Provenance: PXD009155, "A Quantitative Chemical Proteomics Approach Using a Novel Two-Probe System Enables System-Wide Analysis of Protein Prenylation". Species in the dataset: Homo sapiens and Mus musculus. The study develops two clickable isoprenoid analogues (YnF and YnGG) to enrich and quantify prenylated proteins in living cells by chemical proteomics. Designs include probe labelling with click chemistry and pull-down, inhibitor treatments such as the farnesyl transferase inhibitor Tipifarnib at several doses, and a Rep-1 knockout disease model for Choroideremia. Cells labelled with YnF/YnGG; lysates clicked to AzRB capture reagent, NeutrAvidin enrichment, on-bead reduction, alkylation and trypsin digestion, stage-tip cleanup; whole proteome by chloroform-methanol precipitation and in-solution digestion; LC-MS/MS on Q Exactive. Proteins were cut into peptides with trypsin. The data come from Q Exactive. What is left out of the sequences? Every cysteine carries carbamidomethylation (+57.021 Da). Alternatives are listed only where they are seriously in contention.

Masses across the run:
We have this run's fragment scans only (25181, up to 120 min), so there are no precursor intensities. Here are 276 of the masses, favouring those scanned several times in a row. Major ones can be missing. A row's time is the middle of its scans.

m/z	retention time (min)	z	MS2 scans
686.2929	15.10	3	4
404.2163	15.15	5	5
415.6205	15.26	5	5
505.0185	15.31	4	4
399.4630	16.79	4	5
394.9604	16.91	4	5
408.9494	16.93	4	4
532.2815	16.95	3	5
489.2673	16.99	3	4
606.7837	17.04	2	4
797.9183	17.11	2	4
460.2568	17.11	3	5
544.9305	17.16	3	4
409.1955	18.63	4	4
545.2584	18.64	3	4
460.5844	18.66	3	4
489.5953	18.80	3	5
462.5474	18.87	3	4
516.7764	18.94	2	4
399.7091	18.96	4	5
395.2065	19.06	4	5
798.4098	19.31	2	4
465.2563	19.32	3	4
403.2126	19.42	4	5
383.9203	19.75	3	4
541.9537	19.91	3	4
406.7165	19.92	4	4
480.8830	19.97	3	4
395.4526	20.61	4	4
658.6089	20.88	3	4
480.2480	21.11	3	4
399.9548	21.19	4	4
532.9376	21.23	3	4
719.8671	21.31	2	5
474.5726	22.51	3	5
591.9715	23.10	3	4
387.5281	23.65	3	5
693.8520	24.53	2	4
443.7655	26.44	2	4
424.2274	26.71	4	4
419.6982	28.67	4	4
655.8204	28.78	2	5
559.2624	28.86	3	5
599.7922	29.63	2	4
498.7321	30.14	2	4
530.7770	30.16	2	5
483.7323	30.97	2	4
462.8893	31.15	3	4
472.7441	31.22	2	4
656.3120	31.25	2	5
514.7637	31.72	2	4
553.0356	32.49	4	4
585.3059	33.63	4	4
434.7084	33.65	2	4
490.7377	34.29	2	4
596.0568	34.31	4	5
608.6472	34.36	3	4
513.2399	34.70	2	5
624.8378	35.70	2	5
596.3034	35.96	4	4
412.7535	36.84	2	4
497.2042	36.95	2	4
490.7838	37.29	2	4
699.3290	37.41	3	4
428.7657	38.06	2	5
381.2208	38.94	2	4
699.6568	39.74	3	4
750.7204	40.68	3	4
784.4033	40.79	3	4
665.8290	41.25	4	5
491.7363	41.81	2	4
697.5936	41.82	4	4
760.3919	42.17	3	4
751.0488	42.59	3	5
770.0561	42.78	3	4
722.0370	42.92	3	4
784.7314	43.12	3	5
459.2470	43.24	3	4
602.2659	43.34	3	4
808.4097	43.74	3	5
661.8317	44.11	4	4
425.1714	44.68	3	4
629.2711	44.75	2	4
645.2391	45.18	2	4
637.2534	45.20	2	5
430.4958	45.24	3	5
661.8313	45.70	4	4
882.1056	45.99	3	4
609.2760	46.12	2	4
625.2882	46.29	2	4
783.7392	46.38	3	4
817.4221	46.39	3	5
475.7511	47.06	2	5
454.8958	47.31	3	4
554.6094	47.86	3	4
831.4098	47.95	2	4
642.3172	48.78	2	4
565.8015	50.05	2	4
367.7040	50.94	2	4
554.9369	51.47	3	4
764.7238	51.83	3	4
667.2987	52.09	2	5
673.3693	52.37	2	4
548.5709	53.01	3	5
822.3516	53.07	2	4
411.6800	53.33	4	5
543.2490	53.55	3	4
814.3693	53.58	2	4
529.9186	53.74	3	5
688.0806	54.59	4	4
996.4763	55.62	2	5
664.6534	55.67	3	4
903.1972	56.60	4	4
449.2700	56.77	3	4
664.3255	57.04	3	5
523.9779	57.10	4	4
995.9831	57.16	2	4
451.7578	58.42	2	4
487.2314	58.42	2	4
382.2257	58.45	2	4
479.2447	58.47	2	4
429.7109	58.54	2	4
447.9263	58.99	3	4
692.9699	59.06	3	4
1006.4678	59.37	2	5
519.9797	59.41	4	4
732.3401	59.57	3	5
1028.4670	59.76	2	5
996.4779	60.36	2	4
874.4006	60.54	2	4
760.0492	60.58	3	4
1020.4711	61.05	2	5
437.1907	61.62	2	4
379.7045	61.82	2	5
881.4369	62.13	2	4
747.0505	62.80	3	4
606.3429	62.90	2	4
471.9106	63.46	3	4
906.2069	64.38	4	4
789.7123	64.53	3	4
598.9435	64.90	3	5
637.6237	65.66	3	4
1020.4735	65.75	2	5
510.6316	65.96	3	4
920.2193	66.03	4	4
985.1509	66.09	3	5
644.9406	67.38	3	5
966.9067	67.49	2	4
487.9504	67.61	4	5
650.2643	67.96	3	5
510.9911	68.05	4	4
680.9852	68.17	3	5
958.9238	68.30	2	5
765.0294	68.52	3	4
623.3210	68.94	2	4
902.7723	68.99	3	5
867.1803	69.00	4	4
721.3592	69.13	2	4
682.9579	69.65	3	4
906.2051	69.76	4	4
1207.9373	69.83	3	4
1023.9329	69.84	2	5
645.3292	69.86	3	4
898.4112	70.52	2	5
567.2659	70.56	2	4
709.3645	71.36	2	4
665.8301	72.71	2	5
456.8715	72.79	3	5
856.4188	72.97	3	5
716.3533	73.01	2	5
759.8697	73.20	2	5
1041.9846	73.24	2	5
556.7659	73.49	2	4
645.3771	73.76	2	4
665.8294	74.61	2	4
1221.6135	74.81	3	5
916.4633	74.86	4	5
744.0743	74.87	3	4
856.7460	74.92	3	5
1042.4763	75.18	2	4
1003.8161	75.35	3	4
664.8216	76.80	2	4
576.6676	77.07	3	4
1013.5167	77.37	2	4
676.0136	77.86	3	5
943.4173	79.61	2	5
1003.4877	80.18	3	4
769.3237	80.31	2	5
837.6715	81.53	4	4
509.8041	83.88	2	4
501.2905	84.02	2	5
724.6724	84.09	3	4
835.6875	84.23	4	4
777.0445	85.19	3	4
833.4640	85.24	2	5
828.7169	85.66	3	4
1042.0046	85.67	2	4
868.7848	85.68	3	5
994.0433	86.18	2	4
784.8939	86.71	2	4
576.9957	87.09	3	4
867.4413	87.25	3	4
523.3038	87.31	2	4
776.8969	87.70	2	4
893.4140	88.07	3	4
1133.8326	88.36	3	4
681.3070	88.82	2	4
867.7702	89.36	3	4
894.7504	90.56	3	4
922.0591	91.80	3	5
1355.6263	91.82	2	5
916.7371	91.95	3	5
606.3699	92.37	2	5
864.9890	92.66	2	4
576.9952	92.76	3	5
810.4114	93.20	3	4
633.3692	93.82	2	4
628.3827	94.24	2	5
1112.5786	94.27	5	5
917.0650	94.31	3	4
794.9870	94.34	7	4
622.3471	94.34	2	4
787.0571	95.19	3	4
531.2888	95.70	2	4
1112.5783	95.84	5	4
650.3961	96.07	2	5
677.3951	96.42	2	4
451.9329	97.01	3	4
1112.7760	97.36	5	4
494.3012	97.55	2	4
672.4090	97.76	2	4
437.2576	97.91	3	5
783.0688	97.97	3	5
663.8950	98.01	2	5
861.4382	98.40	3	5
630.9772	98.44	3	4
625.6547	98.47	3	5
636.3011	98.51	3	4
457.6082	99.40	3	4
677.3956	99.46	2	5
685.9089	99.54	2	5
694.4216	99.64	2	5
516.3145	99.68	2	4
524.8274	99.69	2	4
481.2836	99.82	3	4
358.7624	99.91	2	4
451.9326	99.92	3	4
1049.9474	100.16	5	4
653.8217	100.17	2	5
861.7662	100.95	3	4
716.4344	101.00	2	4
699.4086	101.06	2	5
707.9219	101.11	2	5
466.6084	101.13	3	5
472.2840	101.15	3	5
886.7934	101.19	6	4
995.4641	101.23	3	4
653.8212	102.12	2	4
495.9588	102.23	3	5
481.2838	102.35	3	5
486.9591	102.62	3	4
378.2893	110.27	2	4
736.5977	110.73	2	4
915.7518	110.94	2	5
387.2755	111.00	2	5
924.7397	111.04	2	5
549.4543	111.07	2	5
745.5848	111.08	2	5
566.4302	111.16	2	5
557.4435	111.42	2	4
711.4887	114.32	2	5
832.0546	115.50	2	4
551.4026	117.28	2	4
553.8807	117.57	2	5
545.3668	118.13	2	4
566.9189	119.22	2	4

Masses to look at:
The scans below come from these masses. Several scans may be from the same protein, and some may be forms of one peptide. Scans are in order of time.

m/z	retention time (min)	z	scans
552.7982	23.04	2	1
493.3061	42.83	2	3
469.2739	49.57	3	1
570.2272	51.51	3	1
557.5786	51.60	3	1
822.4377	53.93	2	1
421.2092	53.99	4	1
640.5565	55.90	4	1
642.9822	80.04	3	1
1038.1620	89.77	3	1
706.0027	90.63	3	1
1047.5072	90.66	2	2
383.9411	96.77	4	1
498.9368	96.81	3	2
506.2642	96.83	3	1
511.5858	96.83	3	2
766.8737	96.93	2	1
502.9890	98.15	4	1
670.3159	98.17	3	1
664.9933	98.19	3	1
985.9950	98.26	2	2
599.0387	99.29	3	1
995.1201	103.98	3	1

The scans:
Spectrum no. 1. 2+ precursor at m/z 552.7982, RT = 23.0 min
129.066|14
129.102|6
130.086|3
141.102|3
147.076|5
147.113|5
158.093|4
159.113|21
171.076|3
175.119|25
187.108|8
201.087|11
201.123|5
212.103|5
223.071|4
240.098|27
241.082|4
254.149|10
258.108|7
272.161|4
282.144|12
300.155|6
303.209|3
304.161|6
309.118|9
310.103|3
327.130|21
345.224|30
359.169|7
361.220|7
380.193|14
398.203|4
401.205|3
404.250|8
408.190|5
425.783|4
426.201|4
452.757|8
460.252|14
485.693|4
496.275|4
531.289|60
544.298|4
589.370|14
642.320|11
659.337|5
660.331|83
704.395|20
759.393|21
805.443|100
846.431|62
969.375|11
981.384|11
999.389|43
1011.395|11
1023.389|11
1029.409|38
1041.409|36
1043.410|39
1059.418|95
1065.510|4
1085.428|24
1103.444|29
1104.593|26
Fragment ions: {"147.113": "y1 +K", "404.250": "y4 +TGV", "589.370": "y6 +GK", "704.395": "y7 +D", "805.443": "y8 +T", "452.757": "y9++ +V", "496.275": "y10++ +S", "201.087": "b2 +[Acetyl]-AS", "300.155": "b3 +V", "401.205": "b4 +T", "129.102": "y1-H2O", "130.086": "y1-NH3", "282.144": "b3-H2O", "272.161": "a3", "1104.593": "precursor"}
Possible sequences:
1. [Acetyl]-ASVTDGKTGVK 99%

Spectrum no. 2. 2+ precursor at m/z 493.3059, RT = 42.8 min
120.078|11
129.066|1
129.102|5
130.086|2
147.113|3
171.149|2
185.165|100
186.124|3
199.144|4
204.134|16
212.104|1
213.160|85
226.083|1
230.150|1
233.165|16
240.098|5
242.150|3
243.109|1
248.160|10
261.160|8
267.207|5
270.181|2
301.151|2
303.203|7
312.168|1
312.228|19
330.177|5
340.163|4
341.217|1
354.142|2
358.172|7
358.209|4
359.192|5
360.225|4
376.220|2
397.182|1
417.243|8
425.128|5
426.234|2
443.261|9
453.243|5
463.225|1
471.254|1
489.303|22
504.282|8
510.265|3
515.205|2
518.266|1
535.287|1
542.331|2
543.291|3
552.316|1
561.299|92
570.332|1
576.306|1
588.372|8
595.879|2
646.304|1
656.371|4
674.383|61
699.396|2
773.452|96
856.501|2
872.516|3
Fragment ions: {"147.113": "y1 +K", "204.134": "y2 +G", "303.203": "y3 +V", "360.225": "y4 +G", "417.243": "y5 +G", "504.282": "y6 +S", "561.299": "y7 +G", "674.383": "y8 +L", "773.452": "y9 +V", "872.516": "y10 +V", "213.160": "b2 +LV", "312.228": "b3 +V", "129.102": "y1-H2O", "130.086": "y1-NH3", "186.124": "y2-H2O", "543.291": "y7-H2O", "656.371": "y8-H2O", "185.165": "a2", "171.149": "int. VV-CO", "199.144": "int. VV", "270.181": "int. VLG", "301.151": "int. SGGV"}
Possible sequences:
1. LVVLGSGGVGK 50%
2. LVVIGSGGVGK 50%
Mass alone cannot separate the I and L versions.

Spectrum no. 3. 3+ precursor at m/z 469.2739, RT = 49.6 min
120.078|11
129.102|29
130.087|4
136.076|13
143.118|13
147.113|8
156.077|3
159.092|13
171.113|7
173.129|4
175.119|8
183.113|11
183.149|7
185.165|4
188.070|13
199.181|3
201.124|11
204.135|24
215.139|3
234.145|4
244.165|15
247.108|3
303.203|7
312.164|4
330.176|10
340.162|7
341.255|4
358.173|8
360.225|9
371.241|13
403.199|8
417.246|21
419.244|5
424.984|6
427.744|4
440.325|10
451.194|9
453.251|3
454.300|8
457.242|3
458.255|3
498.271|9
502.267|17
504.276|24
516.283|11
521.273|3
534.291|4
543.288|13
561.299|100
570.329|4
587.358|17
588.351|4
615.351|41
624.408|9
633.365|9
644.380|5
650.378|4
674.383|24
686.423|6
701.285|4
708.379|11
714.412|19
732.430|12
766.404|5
Fragment ions: {"147.113": "y1 +K", "204.135": "y2 +G", "303.203": "y3 +V", "360.225": "y4 +G", "417.246": "y5 +G", "504.276": "y6 +S", "561.299": "y7 +G", "674.383": "y8 +L", "534.291": "b4", "633.365": "b5 +V", "732.430": "b6 +V", "129.102": "y1-H2O", "130.087": "y1-NH3", "543.288": "y7-H2O", "403.199": "b3-H2O", "516.283": "b4-H2O", "615.351": "b5-H2O", "714.412": "b6-H2O", "143.118": "int. LG-CO", "171.113": "int. LG", "341.255": "int. KLV", "440.325": "int. KLVV", "136.076": "Y immonium"}
Possible sequences:
1. EYKLVVLGSGGVGK 50%
2. EYKLVVIGSGGVGK 50%
Mass alone cannot separate the I and L versions.

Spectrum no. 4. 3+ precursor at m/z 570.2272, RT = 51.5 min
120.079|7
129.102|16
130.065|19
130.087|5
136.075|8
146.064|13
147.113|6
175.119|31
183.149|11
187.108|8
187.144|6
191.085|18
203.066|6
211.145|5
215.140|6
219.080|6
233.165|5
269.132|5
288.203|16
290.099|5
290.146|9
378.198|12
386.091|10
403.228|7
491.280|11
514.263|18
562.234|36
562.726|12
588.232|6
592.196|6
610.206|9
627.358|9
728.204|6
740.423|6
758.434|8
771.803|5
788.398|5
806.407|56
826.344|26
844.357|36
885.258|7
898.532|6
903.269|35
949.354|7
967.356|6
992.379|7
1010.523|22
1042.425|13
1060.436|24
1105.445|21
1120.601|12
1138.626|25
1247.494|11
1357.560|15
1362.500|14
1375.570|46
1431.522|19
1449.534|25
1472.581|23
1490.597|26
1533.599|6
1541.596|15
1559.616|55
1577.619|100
Fragment ions: {"147.113": "y1 +K", "378.198": "y4 +GSS", "491.280": "y5 +L", "806.407": "y8 +PSM", "1060.436": "y10 +TD[Cation:Ca]", "588.232": "y11++ +D", "1375.570": "y13 +SL", "1490.597": "y14 +D", "1577.619": "y15 +S", "219.080": "b2 +MS", "903.269": "b8", "129.102": "y1-H2O", "130.087": "y1-NH3", "788.398": "y8-H2O", "1042.425": "y10-H2O", "1357.560": "y13-H2O", "1472.581": "y14-H2O", "1559.616": "y15-H2O", "885.258": "b8-H2O", "191.085": "a2", "203.066": "int. SD", "290.099": "int. SDS"}
Possible sequences:
1. MSDSLDTDPSMLGSSK and a calcium ion in place of two protons (+37.947 Da), position not fixed by the fragments 90%

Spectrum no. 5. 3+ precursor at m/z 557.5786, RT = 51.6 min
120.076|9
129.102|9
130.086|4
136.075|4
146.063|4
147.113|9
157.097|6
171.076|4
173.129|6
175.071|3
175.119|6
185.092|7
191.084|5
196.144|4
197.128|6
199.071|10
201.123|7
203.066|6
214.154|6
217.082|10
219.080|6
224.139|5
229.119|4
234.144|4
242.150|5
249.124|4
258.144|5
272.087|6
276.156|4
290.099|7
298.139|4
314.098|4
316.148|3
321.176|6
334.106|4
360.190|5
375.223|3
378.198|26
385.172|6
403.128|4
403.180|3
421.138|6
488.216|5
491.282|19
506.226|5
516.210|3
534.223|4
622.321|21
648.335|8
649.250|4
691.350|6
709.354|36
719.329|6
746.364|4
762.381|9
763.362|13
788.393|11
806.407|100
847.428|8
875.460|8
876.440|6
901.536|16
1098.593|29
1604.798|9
Compared with scan 4, this peptide measures about 37.95 Da lighter. The peaks in common include scan 4's b2, y1, y4, y5 and y8.
Fragment ions: {"147.113": "y1 +K", "234.144": "y2 +S", "321.176": "y3 +S", "378.198": "y4 +G", "491.282": "y5 +L", "622.321": "y6 +M", "709.354": "y7 +S", "806.407": "y8 +P", "219.080": "b2 +MS", "334.106": "b3 +D", "421.138": "b4 +S", "534.223": "b5 +L", "649.250": "b6 +D", "129.102": "y1-H2O", "130.086": "y1-NH3", "360.190": "y4-H2O", "691.350": "y7-H2O", "788.393": "y8-H2O", "403.128": "b4-H2O", "516.210": "b5-H2O", "191.084": "a2", "506.226": "a5", "157.097": "int. PS-CO", "173.129": "int. SL-CO", "175.071": "int. SS", "185.092": "int. PS", "199.071": "int. DT-H2O", "201.123": "int. SL", "203.066": "int. SD", "217.082": "int. DT", "229.119": "int. LD", "258.144": "int. LGS", "272.087": "int. SDS-H2O", "290.099": "int. SDS", "298.139": "int. DSL-H2O", "316.148": "int. DSL", "403.180": "int. SDSL"}
Possible sequences:
1. MSDSLDTDPSMLGSSK 99%

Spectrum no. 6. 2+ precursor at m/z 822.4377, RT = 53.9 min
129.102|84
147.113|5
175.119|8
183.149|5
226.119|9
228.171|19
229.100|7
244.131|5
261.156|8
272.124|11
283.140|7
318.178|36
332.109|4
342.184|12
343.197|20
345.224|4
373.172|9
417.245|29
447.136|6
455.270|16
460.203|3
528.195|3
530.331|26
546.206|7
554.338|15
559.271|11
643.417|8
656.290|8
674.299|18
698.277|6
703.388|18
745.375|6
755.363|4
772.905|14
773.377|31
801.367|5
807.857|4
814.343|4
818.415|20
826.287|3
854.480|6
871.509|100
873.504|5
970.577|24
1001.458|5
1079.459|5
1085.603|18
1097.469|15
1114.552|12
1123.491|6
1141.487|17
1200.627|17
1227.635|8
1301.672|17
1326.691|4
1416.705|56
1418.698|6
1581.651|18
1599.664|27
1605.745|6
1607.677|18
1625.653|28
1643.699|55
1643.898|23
Fragment ions: {"147.113": "y1 +K", "261.156": "y2 +N", "318.178": "y3 +G", "417.245": "y4 +V", "530.331": "y5 +L", "643.417": "y6 +I", "871.509": "y8 +PM", "970.577": "y9 +V", "1085.603": "y10 +D", "1200.627": "y11 +D", "1301.672": "y12 +T", "1416.705": "y13 +D", "772.905": "y14++ +K", "228.171": "b2 +VK", "343.197": "b3 +D", "559.271": "b5 +TD", "674.299": "b6 +D", "773.377": "b7 +V", "1001.458": "b9 +PM", "1114.552": "b10 +I", "1227.635": "b11 +L", "1326.691": "b12 +V", "129.102": "y1-H2O", "244.131": "y2-NH3", "854.480": "y8-NH3", "656.290": "b6-H2O", "755.363": "b7-H2O", "745.375": "a7", "229.100": "int. PM", "332.109": "int. DTD", "342.184": "int. PMI", "447.136": "int. DTDD", "455.270": "int. PMIL", "460.203": "int. KDTD", "554.338": "int. PMILV"}
Possible sequences:
1. VKDTDDVPMILVGNK 99%

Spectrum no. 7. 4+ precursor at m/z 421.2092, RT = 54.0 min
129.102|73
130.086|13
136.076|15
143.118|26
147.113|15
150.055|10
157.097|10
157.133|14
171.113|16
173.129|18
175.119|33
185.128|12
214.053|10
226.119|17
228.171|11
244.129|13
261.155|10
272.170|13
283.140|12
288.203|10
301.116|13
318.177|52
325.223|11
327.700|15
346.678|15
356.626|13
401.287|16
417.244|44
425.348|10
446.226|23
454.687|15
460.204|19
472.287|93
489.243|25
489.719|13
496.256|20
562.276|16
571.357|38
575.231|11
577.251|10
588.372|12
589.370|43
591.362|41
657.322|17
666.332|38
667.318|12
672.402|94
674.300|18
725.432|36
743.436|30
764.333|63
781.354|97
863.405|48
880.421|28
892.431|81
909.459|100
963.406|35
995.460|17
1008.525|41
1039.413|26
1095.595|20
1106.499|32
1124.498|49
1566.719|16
Fragment ions: none made
Possible sequences: not identified

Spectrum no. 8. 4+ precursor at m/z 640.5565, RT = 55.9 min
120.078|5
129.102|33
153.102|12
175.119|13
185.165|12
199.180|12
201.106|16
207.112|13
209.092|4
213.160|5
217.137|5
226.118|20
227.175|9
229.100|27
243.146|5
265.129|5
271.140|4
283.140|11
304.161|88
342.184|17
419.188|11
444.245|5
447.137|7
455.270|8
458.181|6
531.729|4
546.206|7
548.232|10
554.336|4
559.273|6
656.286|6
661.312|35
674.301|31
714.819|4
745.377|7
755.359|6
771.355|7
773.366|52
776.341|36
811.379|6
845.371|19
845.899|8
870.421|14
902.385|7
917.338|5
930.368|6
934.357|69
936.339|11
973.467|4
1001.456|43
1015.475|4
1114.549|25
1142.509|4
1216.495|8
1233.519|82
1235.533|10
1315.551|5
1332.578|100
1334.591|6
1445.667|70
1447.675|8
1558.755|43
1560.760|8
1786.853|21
Fragment ions: none made
Possible sequences: unknown

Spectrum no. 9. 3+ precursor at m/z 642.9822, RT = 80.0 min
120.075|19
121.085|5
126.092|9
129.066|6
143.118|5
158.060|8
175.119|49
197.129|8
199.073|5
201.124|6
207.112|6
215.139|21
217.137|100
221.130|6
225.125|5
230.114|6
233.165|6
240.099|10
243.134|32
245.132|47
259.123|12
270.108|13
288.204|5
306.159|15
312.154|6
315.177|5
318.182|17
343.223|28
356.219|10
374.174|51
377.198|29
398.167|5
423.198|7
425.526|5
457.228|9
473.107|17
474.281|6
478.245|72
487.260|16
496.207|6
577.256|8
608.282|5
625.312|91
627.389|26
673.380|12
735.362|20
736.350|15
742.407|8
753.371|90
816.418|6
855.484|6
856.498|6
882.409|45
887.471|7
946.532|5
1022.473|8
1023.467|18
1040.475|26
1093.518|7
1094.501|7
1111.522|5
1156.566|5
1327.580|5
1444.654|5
Fragment ions: {"175.119": "y1 +R", "306.159": "y2 +M", "377.198": "y3 +A", "478.245": "y4 +T", "625.312": "y5 +F", "753.371": "y6 +Q", "882.409": "y7 +E", "1040.475": "y9 +GT", "1111.522": "y10 +A", "1327.580": "y12 +DT", "245.132": "b2 +ML", "374.174": "b3 +E", "487.260": "b4 +I", "816.418": "b7 +LDT", "608.282": "y5-NH3", "735.362": "y6-H2O", "736.350": "y6-NH3", "1022.473": "y9-H2O", "1023.467": "y9-NH3", "1093.518": "y10-H2O", "1094.501": "y10-NH3", "1156.566": "b11-H2O", "217.137": "a2", "129.066": "int. AG", "215.139": "int. LE-CO", "225.125": "int. LE-H2O", "230.114": "int. TAG", "243.134": "int. LE", "356.219": "int. LEI"}
Possible sequences:
1. MLEILDTAGTEQFTAMR 99%

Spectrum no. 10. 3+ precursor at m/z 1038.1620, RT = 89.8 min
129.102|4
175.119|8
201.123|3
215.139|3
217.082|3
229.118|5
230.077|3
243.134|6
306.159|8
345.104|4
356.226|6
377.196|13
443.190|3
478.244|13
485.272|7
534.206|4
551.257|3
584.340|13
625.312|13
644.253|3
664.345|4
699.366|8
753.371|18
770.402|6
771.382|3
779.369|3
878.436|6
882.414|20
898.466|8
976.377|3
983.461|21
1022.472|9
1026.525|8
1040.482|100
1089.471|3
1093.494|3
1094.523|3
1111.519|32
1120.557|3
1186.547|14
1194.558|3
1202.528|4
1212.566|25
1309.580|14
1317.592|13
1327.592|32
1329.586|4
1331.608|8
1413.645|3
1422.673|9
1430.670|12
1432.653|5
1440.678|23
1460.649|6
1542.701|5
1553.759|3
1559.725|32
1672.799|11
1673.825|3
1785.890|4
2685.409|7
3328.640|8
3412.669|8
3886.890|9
Relative to scan 9, the neutral mass is about 1185.54 Da heavier. Shared peaks include scan 9's y3, y4, y5, y6, y7, y9, y10 and y12. Moved by the same mass: that scan's b2 to 1430.670 (b12 here), b3 to 1559.725 (b13 here), b4 to 1672.799 (b14 here).
Fragment ions: {"175.119": "y1 +R", "306.159": "y2 +M", "377.196": "y3 +A", "478.244": "y4 +T", "625.312": "y5 +F", "753.371": "y6 +Q", "882.414": "y7 +E", "983.461": "y8 +T", "1040.482": "y9 +G", "1111.519": "y10 +A", "1212.566": "y11 +T", "1327.592": "y12 +D", "1440.678": "y13 +L", "1553.759": "y14 +I", "356.226": "b3 +KQV", "485.272": "b4 +E", "584.340": "b5 +V", "699.366": "b6 +D", "770.402": "b7 +A", "898.466": "b8 +Q", "1026.525": "b9 +Q", "1186.547": "b10 +C", "1317.592": "b11 +M", "1430.670": "b12 +L", "1559.725": "b13 +E", "1672.799": "b14 +I", "1785.890": "b15 +L", "1022.472": "y9-H2O", "1194.558": "y11-H2O", "1309.580": "y12-H2O", "1422.673": "y13-H2O", "1413.645": "b12-NH3", "1542.701": "b13-NH3", "201.123": "int. VE-CO", "215.139": "int. LE-CO", "217.082": "int. DT", "229.118": "int. VE", "243.134": "int. LE", "443.190": "int. DAQQ", "534.206": "int. CMLE"}
Possible sequences:
1. KQVEVDAQQCMLEILDTAGTEQFTAMR 99%

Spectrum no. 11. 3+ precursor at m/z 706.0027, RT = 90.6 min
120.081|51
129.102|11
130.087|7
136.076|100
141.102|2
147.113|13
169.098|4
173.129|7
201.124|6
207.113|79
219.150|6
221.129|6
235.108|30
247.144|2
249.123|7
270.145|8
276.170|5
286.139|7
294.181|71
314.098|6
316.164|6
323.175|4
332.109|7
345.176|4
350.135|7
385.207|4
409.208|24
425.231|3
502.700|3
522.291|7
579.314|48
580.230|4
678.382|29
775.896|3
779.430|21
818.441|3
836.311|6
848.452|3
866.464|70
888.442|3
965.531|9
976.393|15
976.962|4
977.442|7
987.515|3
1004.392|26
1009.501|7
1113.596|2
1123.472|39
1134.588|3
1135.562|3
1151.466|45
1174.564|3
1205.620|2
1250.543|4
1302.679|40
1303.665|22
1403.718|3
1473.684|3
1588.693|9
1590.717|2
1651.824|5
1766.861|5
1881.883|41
Fragment ions: none made
Possible sequences: no confident match

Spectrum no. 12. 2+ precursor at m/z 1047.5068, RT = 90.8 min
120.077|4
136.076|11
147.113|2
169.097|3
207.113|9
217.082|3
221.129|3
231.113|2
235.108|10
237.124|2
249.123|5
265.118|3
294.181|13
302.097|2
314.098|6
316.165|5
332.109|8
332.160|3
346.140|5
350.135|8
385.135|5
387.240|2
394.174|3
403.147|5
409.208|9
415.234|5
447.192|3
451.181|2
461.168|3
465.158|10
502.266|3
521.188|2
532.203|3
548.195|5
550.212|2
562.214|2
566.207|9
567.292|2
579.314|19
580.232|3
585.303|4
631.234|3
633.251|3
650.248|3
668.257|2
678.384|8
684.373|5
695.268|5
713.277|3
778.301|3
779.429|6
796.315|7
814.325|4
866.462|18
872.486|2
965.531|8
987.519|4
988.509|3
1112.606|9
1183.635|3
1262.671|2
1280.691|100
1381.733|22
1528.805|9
Fragment ions: {"147.113": "y1 +K", "294.181": "y2 +F", "409.208": "y3 +D", "579.314": "y5 +GI", "678.384": "y6 +V", "779.429": "y7 +T", "866.462": "y8 +S", "965.531": "y9 +V", "1112.606": "y10 +F", "1183.635": "y11 +A", "1280.691": "y12 +P", "1381.733": "y13 +T", "1528.805": "y14 +F", "235.108": "b2 +YA", "350.135": "b3 +D", "465.158": "b4 +D", "566.207": "b5 +T", "713.277": "b6 +F", "814.325": "b7 +T", "1262.671": "y12-H2O", "548.195": "b5-H2O", "695.268": "b6-H2O", "796.315": "b7-H2O", "207.113": "a2", "169.097": "int. PA", "217.082": "int. DT", "221.129": "int. TF-CO", "231.113": "int. TF-H2O", "249.123": "int. TF", "302.097": "int. ADD", "314.098": "int. DDT-H2O", "316.165": "int. PAF", "332.109": "int. DDT", "403.147": "int. ADDT", "415.234": "int. PAFV", "502.266": "int. PAFVS", "136.076": "Y immonium"}
Possible sequences:
1. YADDTFTPAFVSTVGIDFK 99%

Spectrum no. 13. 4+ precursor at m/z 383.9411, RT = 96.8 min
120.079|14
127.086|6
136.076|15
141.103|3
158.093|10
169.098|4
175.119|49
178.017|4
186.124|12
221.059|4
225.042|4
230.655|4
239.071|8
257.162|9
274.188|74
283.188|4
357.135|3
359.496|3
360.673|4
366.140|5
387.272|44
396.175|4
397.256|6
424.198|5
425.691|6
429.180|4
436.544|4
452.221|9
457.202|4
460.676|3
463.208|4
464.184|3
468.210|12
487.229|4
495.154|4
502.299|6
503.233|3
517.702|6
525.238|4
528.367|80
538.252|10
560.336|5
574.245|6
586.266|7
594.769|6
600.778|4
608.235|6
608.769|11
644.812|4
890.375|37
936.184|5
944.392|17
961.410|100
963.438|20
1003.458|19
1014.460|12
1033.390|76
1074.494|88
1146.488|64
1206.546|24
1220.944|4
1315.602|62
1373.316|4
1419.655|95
Fragment ions: {"175.119": "y1 +R", "274.188": "y2 +V", "387.272": "y3 +L", "502.299": "y4 +D", "1206.546": "y9", "1419.655": "y11 +NV", "608.235": "b5", "1146.488": "b9", "158.093": "y1-NH3", "257.162": "y2-NH3", "1074.494": "y8-H2O", "594.769": "y9-H2O++", "495.154": "int. NVNE[Cation:Ca]", "120.079": "F immonium", "136.076": "Y immonium"}
Possible sequences:
1. INVNEIFYDLVR, carrying a calcium ion in place of two protons (+37.947 Da) at an undetermined site 90%

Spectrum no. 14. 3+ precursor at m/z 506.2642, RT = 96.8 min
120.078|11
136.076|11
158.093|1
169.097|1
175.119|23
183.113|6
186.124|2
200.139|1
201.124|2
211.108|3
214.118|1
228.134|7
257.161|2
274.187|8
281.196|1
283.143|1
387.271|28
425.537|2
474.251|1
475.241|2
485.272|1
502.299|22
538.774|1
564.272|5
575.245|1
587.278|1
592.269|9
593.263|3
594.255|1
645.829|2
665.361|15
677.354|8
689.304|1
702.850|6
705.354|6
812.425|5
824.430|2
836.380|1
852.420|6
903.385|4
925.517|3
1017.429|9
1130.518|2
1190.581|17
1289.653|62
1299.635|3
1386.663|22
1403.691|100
Against scan 13, this peptide measures about 15.96 Da lighter. The peaks in common include scan 13's y1, y2, y3 and y4. Moved by the same mass: scan 13's b5 to 592.269, b9 to 1130.518, y9 to 1190.581, y11 to 1403.691.
Fragment ions: {"175.119": "y1 +R", "274.187": "y2 +V", "387.271": "y3 +L", "502.299": "y4 +D", "665.361": "y5 +Y", "812.425": "y6 +F", "925.517": "y7 +I", "538.774": "y8++ +E[Cation:Na]", "1190.581": "y9 +N", "1289.653": "y10 +V", "1403.691": "y11 +N", "228.134": "b2 +IN", "592.269": "b5 +VNE[Cation:Na]", "705.354": "b6 +I", "852.420": "b7 +F", "1130.518": "b9 +YD", "158.093": "y1-NH3", "257.161": "y2-NH3", "485.272": "y4-NH3", "587.278": "y9-NH3++", "1386.663": "y11-NH3", "211.108": "b2-NH3", "575.245": "b5-NH3", "200.139": "a2", "564.272": "a5", "824.430": "a7", "186.124": "int. NV-CO", "214.118": "int. NV", "136.076": "Y immonium"}
Possible sequences:
1. INVNEIFYDLVR + a sodium ion in place of a proton (+21.982 Da) (site open) 90%

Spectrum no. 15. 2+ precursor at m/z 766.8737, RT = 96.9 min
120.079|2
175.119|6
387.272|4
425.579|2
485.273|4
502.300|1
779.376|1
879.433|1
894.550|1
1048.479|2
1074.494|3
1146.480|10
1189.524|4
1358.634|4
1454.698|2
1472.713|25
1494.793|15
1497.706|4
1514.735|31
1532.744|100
Fragment ions: {"175.119": "y1 +R", "387.272": "y3 +LV", "502.300": "y4 +D", "1146.480": "b9", "1358.634": "b11 +LV", "485.273": "y4-NH3", "1074.494": "y8-H2O", "1189.524": "y9-NH3", "1532.744": "precursor", "120.079": "F immonium"}
Possible sequences:
1. INVNEIFYDLVR and a calcium ion in place of two protons (+37.947 Da), position not fixed by the fragments 40%
2. other 60%

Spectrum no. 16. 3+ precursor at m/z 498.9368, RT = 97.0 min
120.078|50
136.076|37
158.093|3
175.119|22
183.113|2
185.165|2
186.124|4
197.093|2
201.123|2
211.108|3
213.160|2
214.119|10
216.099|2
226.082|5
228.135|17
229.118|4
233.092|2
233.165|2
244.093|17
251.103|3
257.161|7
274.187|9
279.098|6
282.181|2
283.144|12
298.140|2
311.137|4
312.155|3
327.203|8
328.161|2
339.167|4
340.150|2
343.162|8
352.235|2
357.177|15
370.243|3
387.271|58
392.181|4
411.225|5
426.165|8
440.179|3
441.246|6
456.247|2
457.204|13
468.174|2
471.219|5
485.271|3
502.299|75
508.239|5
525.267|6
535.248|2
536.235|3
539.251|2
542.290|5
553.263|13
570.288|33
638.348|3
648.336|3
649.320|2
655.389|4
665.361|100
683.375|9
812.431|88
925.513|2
Against scan 14, the neutral mass is about 21.98 Da lighter. Shared peaks include scan 14's b2, y1, y2, y3, y4, y5, y6 and y7. Shifted by that mass: scan 14's b5 to 570.288, b6 to 683.375.
Fragment ions: {"175.119": "y1 +R", "274.187": "y2 +V", "387.271": "y3 +L", "502.299": "y4 +D", "665.361": "y5 +Y", "812.431": "y6 +F", "925.513": "y7 +I", "228.135": "b2 +IN", "327.203": "b3 +V", "441.246": "b4 +N", "570.288": "b5 +E", "683.375": "b6 +I", "158.093": "y1-NH3", "257.161": "y2-NH3", "370.243": "y3-NH3", "485.271": "y4-NH3", "648.336": "y5-NH3", "211.108": "b2-NH3", "553.263": "b5-NH3", "542.290": "a5", "185.165": "int. LV-CO", "186.124": "int. NV-CO", "201.123": "int. DL-CO", "213.160": "int. LV", "214.119": "int. NV", "216.099": "int. NE-CO", "226.082": "int. NE-H2O", "229.118": "int. DL", "244.093": "int. NE", "251.103": "int. YD-CO", "279.098": "int. YD", "283.144": "int. FY-CO", "311.137": "int. FY", "328.161": "int. NVN", "339.167": "int. NEI-H2O", "343.162": "int. VNE", "357.177": "int. NEI", "392.181": "int. YDL", "426.165": "int. FYD", "456.247": "int. VNEI", "457.204": "int. NVNE", "539.251": "int. IFYD", "136.076": "Y immonium"}
Possible sequences:
1. INVNEIFYDLVR 99%

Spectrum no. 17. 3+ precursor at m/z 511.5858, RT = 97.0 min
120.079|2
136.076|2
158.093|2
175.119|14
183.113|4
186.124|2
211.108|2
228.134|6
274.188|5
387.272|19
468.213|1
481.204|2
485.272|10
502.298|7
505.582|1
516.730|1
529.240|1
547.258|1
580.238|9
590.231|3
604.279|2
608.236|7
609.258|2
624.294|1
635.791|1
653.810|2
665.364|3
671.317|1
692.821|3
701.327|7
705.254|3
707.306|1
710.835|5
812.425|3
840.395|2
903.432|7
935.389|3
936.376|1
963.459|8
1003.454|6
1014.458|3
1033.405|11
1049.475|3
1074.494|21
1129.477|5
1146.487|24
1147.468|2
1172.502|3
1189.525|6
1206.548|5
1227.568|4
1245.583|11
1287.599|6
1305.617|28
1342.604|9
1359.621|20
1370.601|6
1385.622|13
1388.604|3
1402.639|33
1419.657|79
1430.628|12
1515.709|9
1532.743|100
Same neutral mass as scan 13, in a different charge state and at about the same time. Recurring here: scan 13's b5, b9, y1, y2, y3, y4, y9 and y11.
Fragment ions: {"175.119": "y1 +R", "274.188": "y2 +V", "387.272": "y3 +L", "502.298": "y4 +D", "665.364": "y5 +Y", "812.425": "y6 +F", "1206.548": "y9 +NE[Cation:Ca]I", "1305.617": "y10 +V", "1419.657": "y11 +N", "228.134": "b2 +IN", "608.236": "b5 +VNE[Cation:Ca]", "1146.487": "b9", "158.093": "y1-NH3", "485.272": "y4-NH3", "1074.494": "y8-H2O", "1189.525": "y9-NH3", "1287.599": "y10-H2O", "1402.639": "y11-NH3", "701.327": "y11-H2O++", "211.108": "b2-NH3", "590.231": "b5-H2O", "580.238": "a5", "505.582": "precursor-H2O+++", "1532.743": "precursor", "120.079": "F immonium", "136.076": "Y immonium"}
Possible sequences:
1. INVNEIFYDLVR plus a calcium ion in place of two protons (+37.947 Da), site not determined 90%

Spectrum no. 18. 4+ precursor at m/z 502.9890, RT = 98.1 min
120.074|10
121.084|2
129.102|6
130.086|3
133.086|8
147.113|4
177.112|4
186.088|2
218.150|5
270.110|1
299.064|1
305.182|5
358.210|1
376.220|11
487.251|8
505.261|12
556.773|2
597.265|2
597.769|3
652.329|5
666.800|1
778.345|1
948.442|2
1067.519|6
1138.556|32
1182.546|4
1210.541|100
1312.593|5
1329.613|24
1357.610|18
Fragment ions: {"147.113": "y1 +K", "218.150": "y2 +A", "305.182": "y3 +S", "376.220": "y4 +A", "505.261": "y5 +E", "652.329": "y6 +F", "186.088": "b2 +GQ", "778.345": "b7", "948.442": "b9 +LG", "1210.541": "b11 +FD", "1357.610": "b12 +F", "129.102": "y1-H2O", "130.086": "y1-NH3", "358.210": "y4-H2O", "487.251": "y5-H2O", "1182.546": "a11", "1329.613": "a12"}
Possible sequences:
1. GQLLAEQLGFDFFEASAK and a calcium ion in place of two protons (+37.947 Da), position not fixed by the fragments 90%

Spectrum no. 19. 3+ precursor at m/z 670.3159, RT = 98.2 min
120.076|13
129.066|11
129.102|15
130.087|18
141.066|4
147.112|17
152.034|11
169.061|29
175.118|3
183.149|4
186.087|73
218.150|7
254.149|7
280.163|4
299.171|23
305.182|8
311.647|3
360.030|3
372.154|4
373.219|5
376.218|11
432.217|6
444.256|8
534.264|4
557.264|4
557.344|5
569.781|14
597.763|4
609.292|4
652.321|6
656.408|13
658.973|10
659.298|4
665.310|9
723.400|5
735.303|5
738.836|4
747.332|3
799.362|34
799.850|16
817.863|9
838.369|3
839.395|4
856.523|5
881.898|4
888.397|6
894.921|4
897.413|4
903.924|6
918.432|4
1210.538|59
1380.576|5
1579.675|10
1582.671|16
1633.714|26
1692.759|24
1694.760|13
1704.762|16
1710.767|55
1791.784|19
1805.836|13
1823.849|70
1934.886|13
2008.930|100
Fragment ions: {"147.112": "y1 +K", "218.150": "y2 +A", "305.182": "y3 +S", "376.218": "y4 +A", "1710.767": "y15", "1823.849": "y16 +L", "186.087": "b2 +GQ", "299.171": "b3 +L", "1210.538": "b11", "1633.714": "b14 +FFE", "1704.762": "b15 +A", "1791.784": "b16 +S", "129.102": "y1-H2O", "130.087": "y1-NH3", "1579.675": "y14-H2O", "1692.759": "y15-H2O", "1805.836": "y16-H2O", "903.924": "y16-NH3++", "1934.886": "y17-NH3", "169.061": "b2-NH3", "2008.930": "precursor"}
Possible sequences:
1. GQLLAEQLGFDFFEASAK plus a calcium ion in place of two protons (+37.947 Da), site not determined 40%
2. other 60%

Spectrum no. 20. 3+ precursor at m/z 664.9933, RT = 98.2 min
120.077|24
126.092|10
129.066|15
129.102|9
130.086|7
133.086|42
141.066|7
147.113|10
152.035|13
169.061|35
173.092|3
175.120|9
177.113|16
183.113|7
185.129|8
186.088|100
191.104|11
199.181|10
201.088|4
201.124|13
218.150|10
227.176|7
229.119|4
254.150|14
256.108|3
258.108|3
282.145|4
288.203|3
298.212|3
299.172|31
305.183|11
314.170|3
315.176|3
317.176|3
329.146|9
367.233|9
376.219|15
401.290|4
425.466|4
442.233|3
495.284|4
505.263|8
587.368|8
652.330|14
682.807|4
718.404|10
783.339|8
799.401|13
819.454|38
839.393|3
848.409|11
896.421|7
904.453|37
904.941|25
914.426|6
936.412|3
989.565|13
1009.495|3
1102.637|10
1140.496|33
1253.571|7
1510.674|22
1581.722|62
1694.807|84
Relative to scan 18, the neutral mass is about 15.97 Da lighter. Shared peaks include that scan's b2, y1, y2, y3, y4, y5 and y6.
Fragment ions: {"147.113": "y1 +K", "218.150": "y2 +A", "305.183": "y3 +S", "376.219": "y4 +A", "505.263": "y5 +E", "652.330": "y6 +F", "799.401": "y7 +F", "936.412": "y8 +D[Cation:Na]", "1140.496": "y10 +GF", "1510.674": "y13 +EQL", "1581.722": "y14 +A", "1694.807": "y15 +L", "904.453": "y16++ +L", "186.088": "b2 +GQ", "299.172": "b3 +L", "129.102": "y1-H2O", "130.086": "y1-NH3", "201.124": "y2-NH3", "682.807": "y12-NH3++", "839.393": "y15-NH3++", "169.061": "b2-NH3", "282.145": "b3-NH3", "173.092": "int. AE-CO", "185.129": "int. LA", "199.181": "int. LL-CO", "201.088": "int. AE", "227.176": "int. LL", "258.108": "int. EQ", "298.212": "int. LLA", "314.170": "int. LAE", "329.146": "int. AEQ", "442.233": "int. LAEQ"}
Possible sequences:
1. GQLLAEQLGFDFFEASAK with a sodium ion in place of a proton (+21.982 Da); the site is not settled 90%

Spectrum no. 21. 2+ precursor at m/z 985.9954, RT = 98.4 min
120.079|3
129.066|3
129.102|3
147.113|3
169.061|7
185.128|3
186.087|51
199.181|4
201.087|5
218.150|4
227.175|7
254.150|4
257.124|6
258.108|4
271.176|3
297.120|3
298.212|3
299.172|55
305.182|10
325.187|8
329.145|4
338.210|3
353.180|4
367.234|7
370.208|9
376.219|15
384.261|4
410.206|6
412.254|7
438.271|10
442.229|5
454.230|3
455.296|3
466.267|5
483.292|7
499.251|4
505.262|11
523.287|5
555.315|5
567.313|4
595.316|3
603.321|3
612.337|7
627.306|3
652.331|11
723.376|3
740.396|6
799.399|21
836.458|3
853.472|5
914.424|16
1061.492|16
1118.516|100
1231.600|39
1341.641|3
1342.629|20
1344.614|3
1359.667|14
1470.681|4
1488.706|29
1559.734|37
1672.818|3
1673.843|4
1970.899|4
Against scan 20, this peptide measures about 21.98 Da lighter. Shared peaks include scan 20's b3, y1, y2, y3, y4, y5, y6 and y7. Moved by the same mass: scan 20's y8 to 914.424, y10 to 1118.516, y13 to 1488.706, y14 to 1559.734, y15 to 1672.818.
Fragment ions: {"147.113": "y1 +K", "218.150": "y2 +A", "305.182": "y3 +S", "376.219": "y4 +A", "505.262": "y5 +E", "652.331": "y6 +F", "799.399": "y7 +F", "914.424": "y8 +D", "1061.492": "y9 +F", "1118.516": "y10 +G", "1231.600": "y11 +L", "1359.667": "y12 +Q", "1488.706": "y13 +E", "1559.734": "y14 +A", "1672.818": "y15 +L", "186.087": "b2 +GQ", "299.172": "b3 +L", "412.254": "b4 +L", "483.292": "b5 +A", "612.337": "b6 +E", "740.396": "b7 +Q", "853.472": "b8 +L", "129.102": "y1-H2O", "1341.641": "y12-H2O", "1342.629": "y12-NH3", "1470.681": "y13-H2O", "169.061": "b2-NH3", "466.267": "b5-NH3", "836.458": "b8-NH3", "271.176": "a3", "384.261": "a4", "455.296": "a5", "185.128": "int. LA", "199.181": "int. LL-CO", "201.087": "int. AE", "227.175": "int. LL", "258.108": "int. EQ", "298.212": "int. LLA", "329.145": "int. AEQ", "442.229": "int. LAEQ", "120.079": "F immonium"}
Possible sequences:
1. GQLLAEQLGFDFFEASAK 99%

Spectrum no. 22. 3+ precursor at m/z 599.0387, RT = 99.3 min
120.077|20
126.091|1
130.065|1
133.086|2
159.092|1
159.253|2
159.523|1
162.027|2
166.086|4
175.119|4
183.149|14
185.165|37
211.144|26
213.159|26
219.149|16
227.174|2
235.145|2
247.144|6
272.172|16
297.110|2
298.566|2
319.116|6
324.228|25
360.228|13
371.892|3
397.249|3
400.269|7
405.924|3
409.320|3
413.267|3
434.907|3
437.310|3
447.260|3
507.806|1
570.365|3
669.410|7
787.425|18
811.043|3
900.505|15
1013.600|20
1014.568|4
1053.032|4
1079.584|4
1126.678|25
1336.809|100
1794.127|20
Fragment ions: {"175.119": "y1 +R", "272.172": "y2 +P", "400.269": "y3 +K", "787.425": "y6 +CNI", "900.505": "y7 +L", "1013.600": "y8 +L", "1126.678": "y9 +L", "1336.809": "y11 +PL", "213.159": "b2 +LV", "360.228": "b3 +F", "185.165": "a2", "183.149": "int. PL-CO", "211.144": "int. PL", "219.149": "int. VF-CO", "227.174": "int. LL", "247.144": "int. VF", "324.228": "int. PLL", "437.310": "int. PLLL"}
Possible sequences:
1. LVFVPLLLLCNIKPR 99%

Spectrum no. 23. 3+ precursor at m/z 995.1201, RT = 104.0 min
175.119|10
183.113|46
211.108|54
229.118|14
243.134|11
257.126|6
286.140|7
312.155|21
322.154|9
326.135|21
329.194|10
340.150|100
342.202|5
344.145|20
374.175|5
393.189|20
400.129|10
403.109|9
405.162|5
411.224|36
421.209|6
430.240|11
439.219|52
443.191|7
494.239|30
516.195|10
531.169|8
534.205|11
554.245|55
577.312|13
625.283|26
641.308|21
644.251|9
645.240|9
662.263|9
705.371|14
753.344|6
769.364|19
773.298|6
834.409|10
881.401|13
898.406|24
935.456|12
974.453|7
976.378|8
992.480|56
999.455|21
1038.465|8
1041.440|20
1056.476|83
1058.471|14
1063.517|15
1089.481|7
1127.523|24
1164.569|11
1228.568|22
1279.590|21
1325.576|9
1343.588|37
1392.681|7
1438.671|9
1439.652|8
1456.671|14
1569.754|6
Fragment ions: {"175.119": "y1 +R", "322.154": "y2 +M[Oxidation]", "393.189": "y3 +A", "494.239": "y4 +T", "641.308": "y5 +F", "769.364": "y6 +Q", "898.406": "y7 +E", "999.455": "y8 +T", "1056.476": "y9 +G", "1127.523": "y10 +A", "1228.568": "y11 +T", "1343.588": "y12 +D", "1456.671": "y13 +L", "1569.754": "y14 +I", "211.108": "b2 +[Gln->pyro-Glu]-QV", "340.150": "b3 +E", "439.219": "b4 +V", "554.245": "b5 +D", "625.283": "b6 +A", "753.344": "b7 +Q", "881.401": "b8 +Q", "1041.440": "b9 +C", "329.194": "y3-CH4SO", "430.240": "y4-CH4SO", "577.312": "y5-CH4SO", "705.371": "y6-CH4SO", "834.409": "y7-CH4SO", "935.456": "y8-CH4SO", "992.480": "y9-CH4SO", "1038.465": "y9-H2O", "1063.517": "y10-CH4SO", "1164.569": "y11-CH4SO", "1279.590": "y12-CH4SO", "1325.576": "y12-H2O", "1392.681": "y13-CH4SO", "1438.671": "y13-H2O", "1439.652": "y13-NH3", "421.209": "b4-H2O", "183.113": "a2", "312.155": "a3", "411.224": "a4", "229.118": "int. VE", "243.134": "int. LE", "257.126": "int. QQ", "286.140": "int. VDA", "326.135": "int. EVD-H2O", "342.202": "int. ILD", "344.145": "int. EVD", "374.175": "int. MLE", "405.162": "int. CML", "443.191": "int. DAQQ", "534.205": "int. CMLE"}
Possible sequences:
1. [Gln->pyro-Glu]-QVEVDAQQCMLEILDTAGTEQFTAM[Oxidation]R 99%

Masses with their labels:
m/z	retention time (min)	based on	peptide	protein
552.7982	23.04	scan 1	[Acetyl]-ASVTDGKTGVK	RAB3B
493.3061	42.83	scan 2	LVVLGSGGVGK (I or L uncertain)	RAP1B (or a close relative)
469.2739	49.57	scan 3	EYKLVVLGSGGVGK (I or L uncertain)	RAP1B (or a close relative)
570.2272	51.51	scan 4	MSDSLDTDPSMLGSSK with a calcium ion in place of two protons (+37.947 Da) (unlocalised)	RAB3B
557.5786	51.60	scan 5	MSDSLDTDPSMLGSSK	RAB3B
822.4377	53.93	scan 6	VKDTDDVPMILVGNK	RAP1B (or a close relative)
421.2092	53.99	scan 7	unknown	-
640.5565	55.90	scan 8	unknown	-
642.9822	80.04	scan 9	MLEILDTAGTEQFTAMR	RAP1B (or a close relative)
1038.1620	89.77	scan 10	KQVEVDAQQCMLEILDTAGTEQFTAMR	RAP1B
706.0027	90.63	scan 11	unknown	-
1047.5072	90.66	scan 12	YADDTFTPAFVSTVGIDFK	RAB3B
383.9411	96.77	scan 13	INVNEIFYDLVR with a calcium ion in place of two protons (+37.947 Da) (unlocalised)	RAP1B (or a close relative)
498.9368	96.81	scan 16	INVNEIFYDLVR	RAP1B (or a close relative)
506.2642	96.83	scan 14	INVNEIFYDLVR plus a sodium ion in place of a proton (+21.982 Da), site not determined	RAP1B (or a close relative)
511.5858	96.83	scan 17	INVNEIFYDLVR and a calcium ion in place of two protons (+37.947 Da), position not fixed by the fragments	RAP1B (or a close relative)
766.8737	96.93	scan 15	INVNEIFYDLVR plus a calcium ion in place of two protons (+37.947 Da), site not determined (only a guess)	RAP1B (or a close relative), if the peptide is right
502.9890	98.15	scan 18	GQLLAEQLGFDFFEASAK with a calcium ion in place of two protons (+37.947 Da) (unlocalised)	RAB3B
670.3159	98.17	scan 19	GQLLAEQLGFDFFEASAK with a calcium ion in place of two protons (+37.947 Da) (unlocalised) (only a guess)	RAB3B, if the peptide is right
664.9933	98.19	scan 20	GQLLAEQLGFDFFEASAK with a sodium ion in place of a proton (+21.982 Da) (unlocalised)	RAB3B
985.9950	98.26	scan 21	GQLLAEQLGFDFFEASAK	RAB3B
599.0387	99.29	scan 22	LVFVPLLLLCNIKPR	SLC29A1
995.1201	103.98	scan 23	[Gln->pyro-Glu]-QVEVDAQQCMLEILDTAGTEQFTAM[Oxidation]R	RAP1B (or a close relative)

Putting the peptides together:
- Scans 1, 4, 5, 12, 18, 20 and 21: 4 peptides of Ras-related protein Rab-3B (RAB3B, P20337). These scans cover residues 2-12, 42-60, 150-167 and 187-202 of its 219 residues. Scan 19 may belong here too.
- Scans 2, 3, 6, 9, 10, 13, 14, 16, 17 and 23: 7 peptides of Ras-related protein Rap-1b (RAP1B, P61224). These scans cover residues 3-16, 42-68, 103-117 and 152-163 of its 184 residues. 6 of the peptides could also come from a close relative. Scan 15 may belong here too.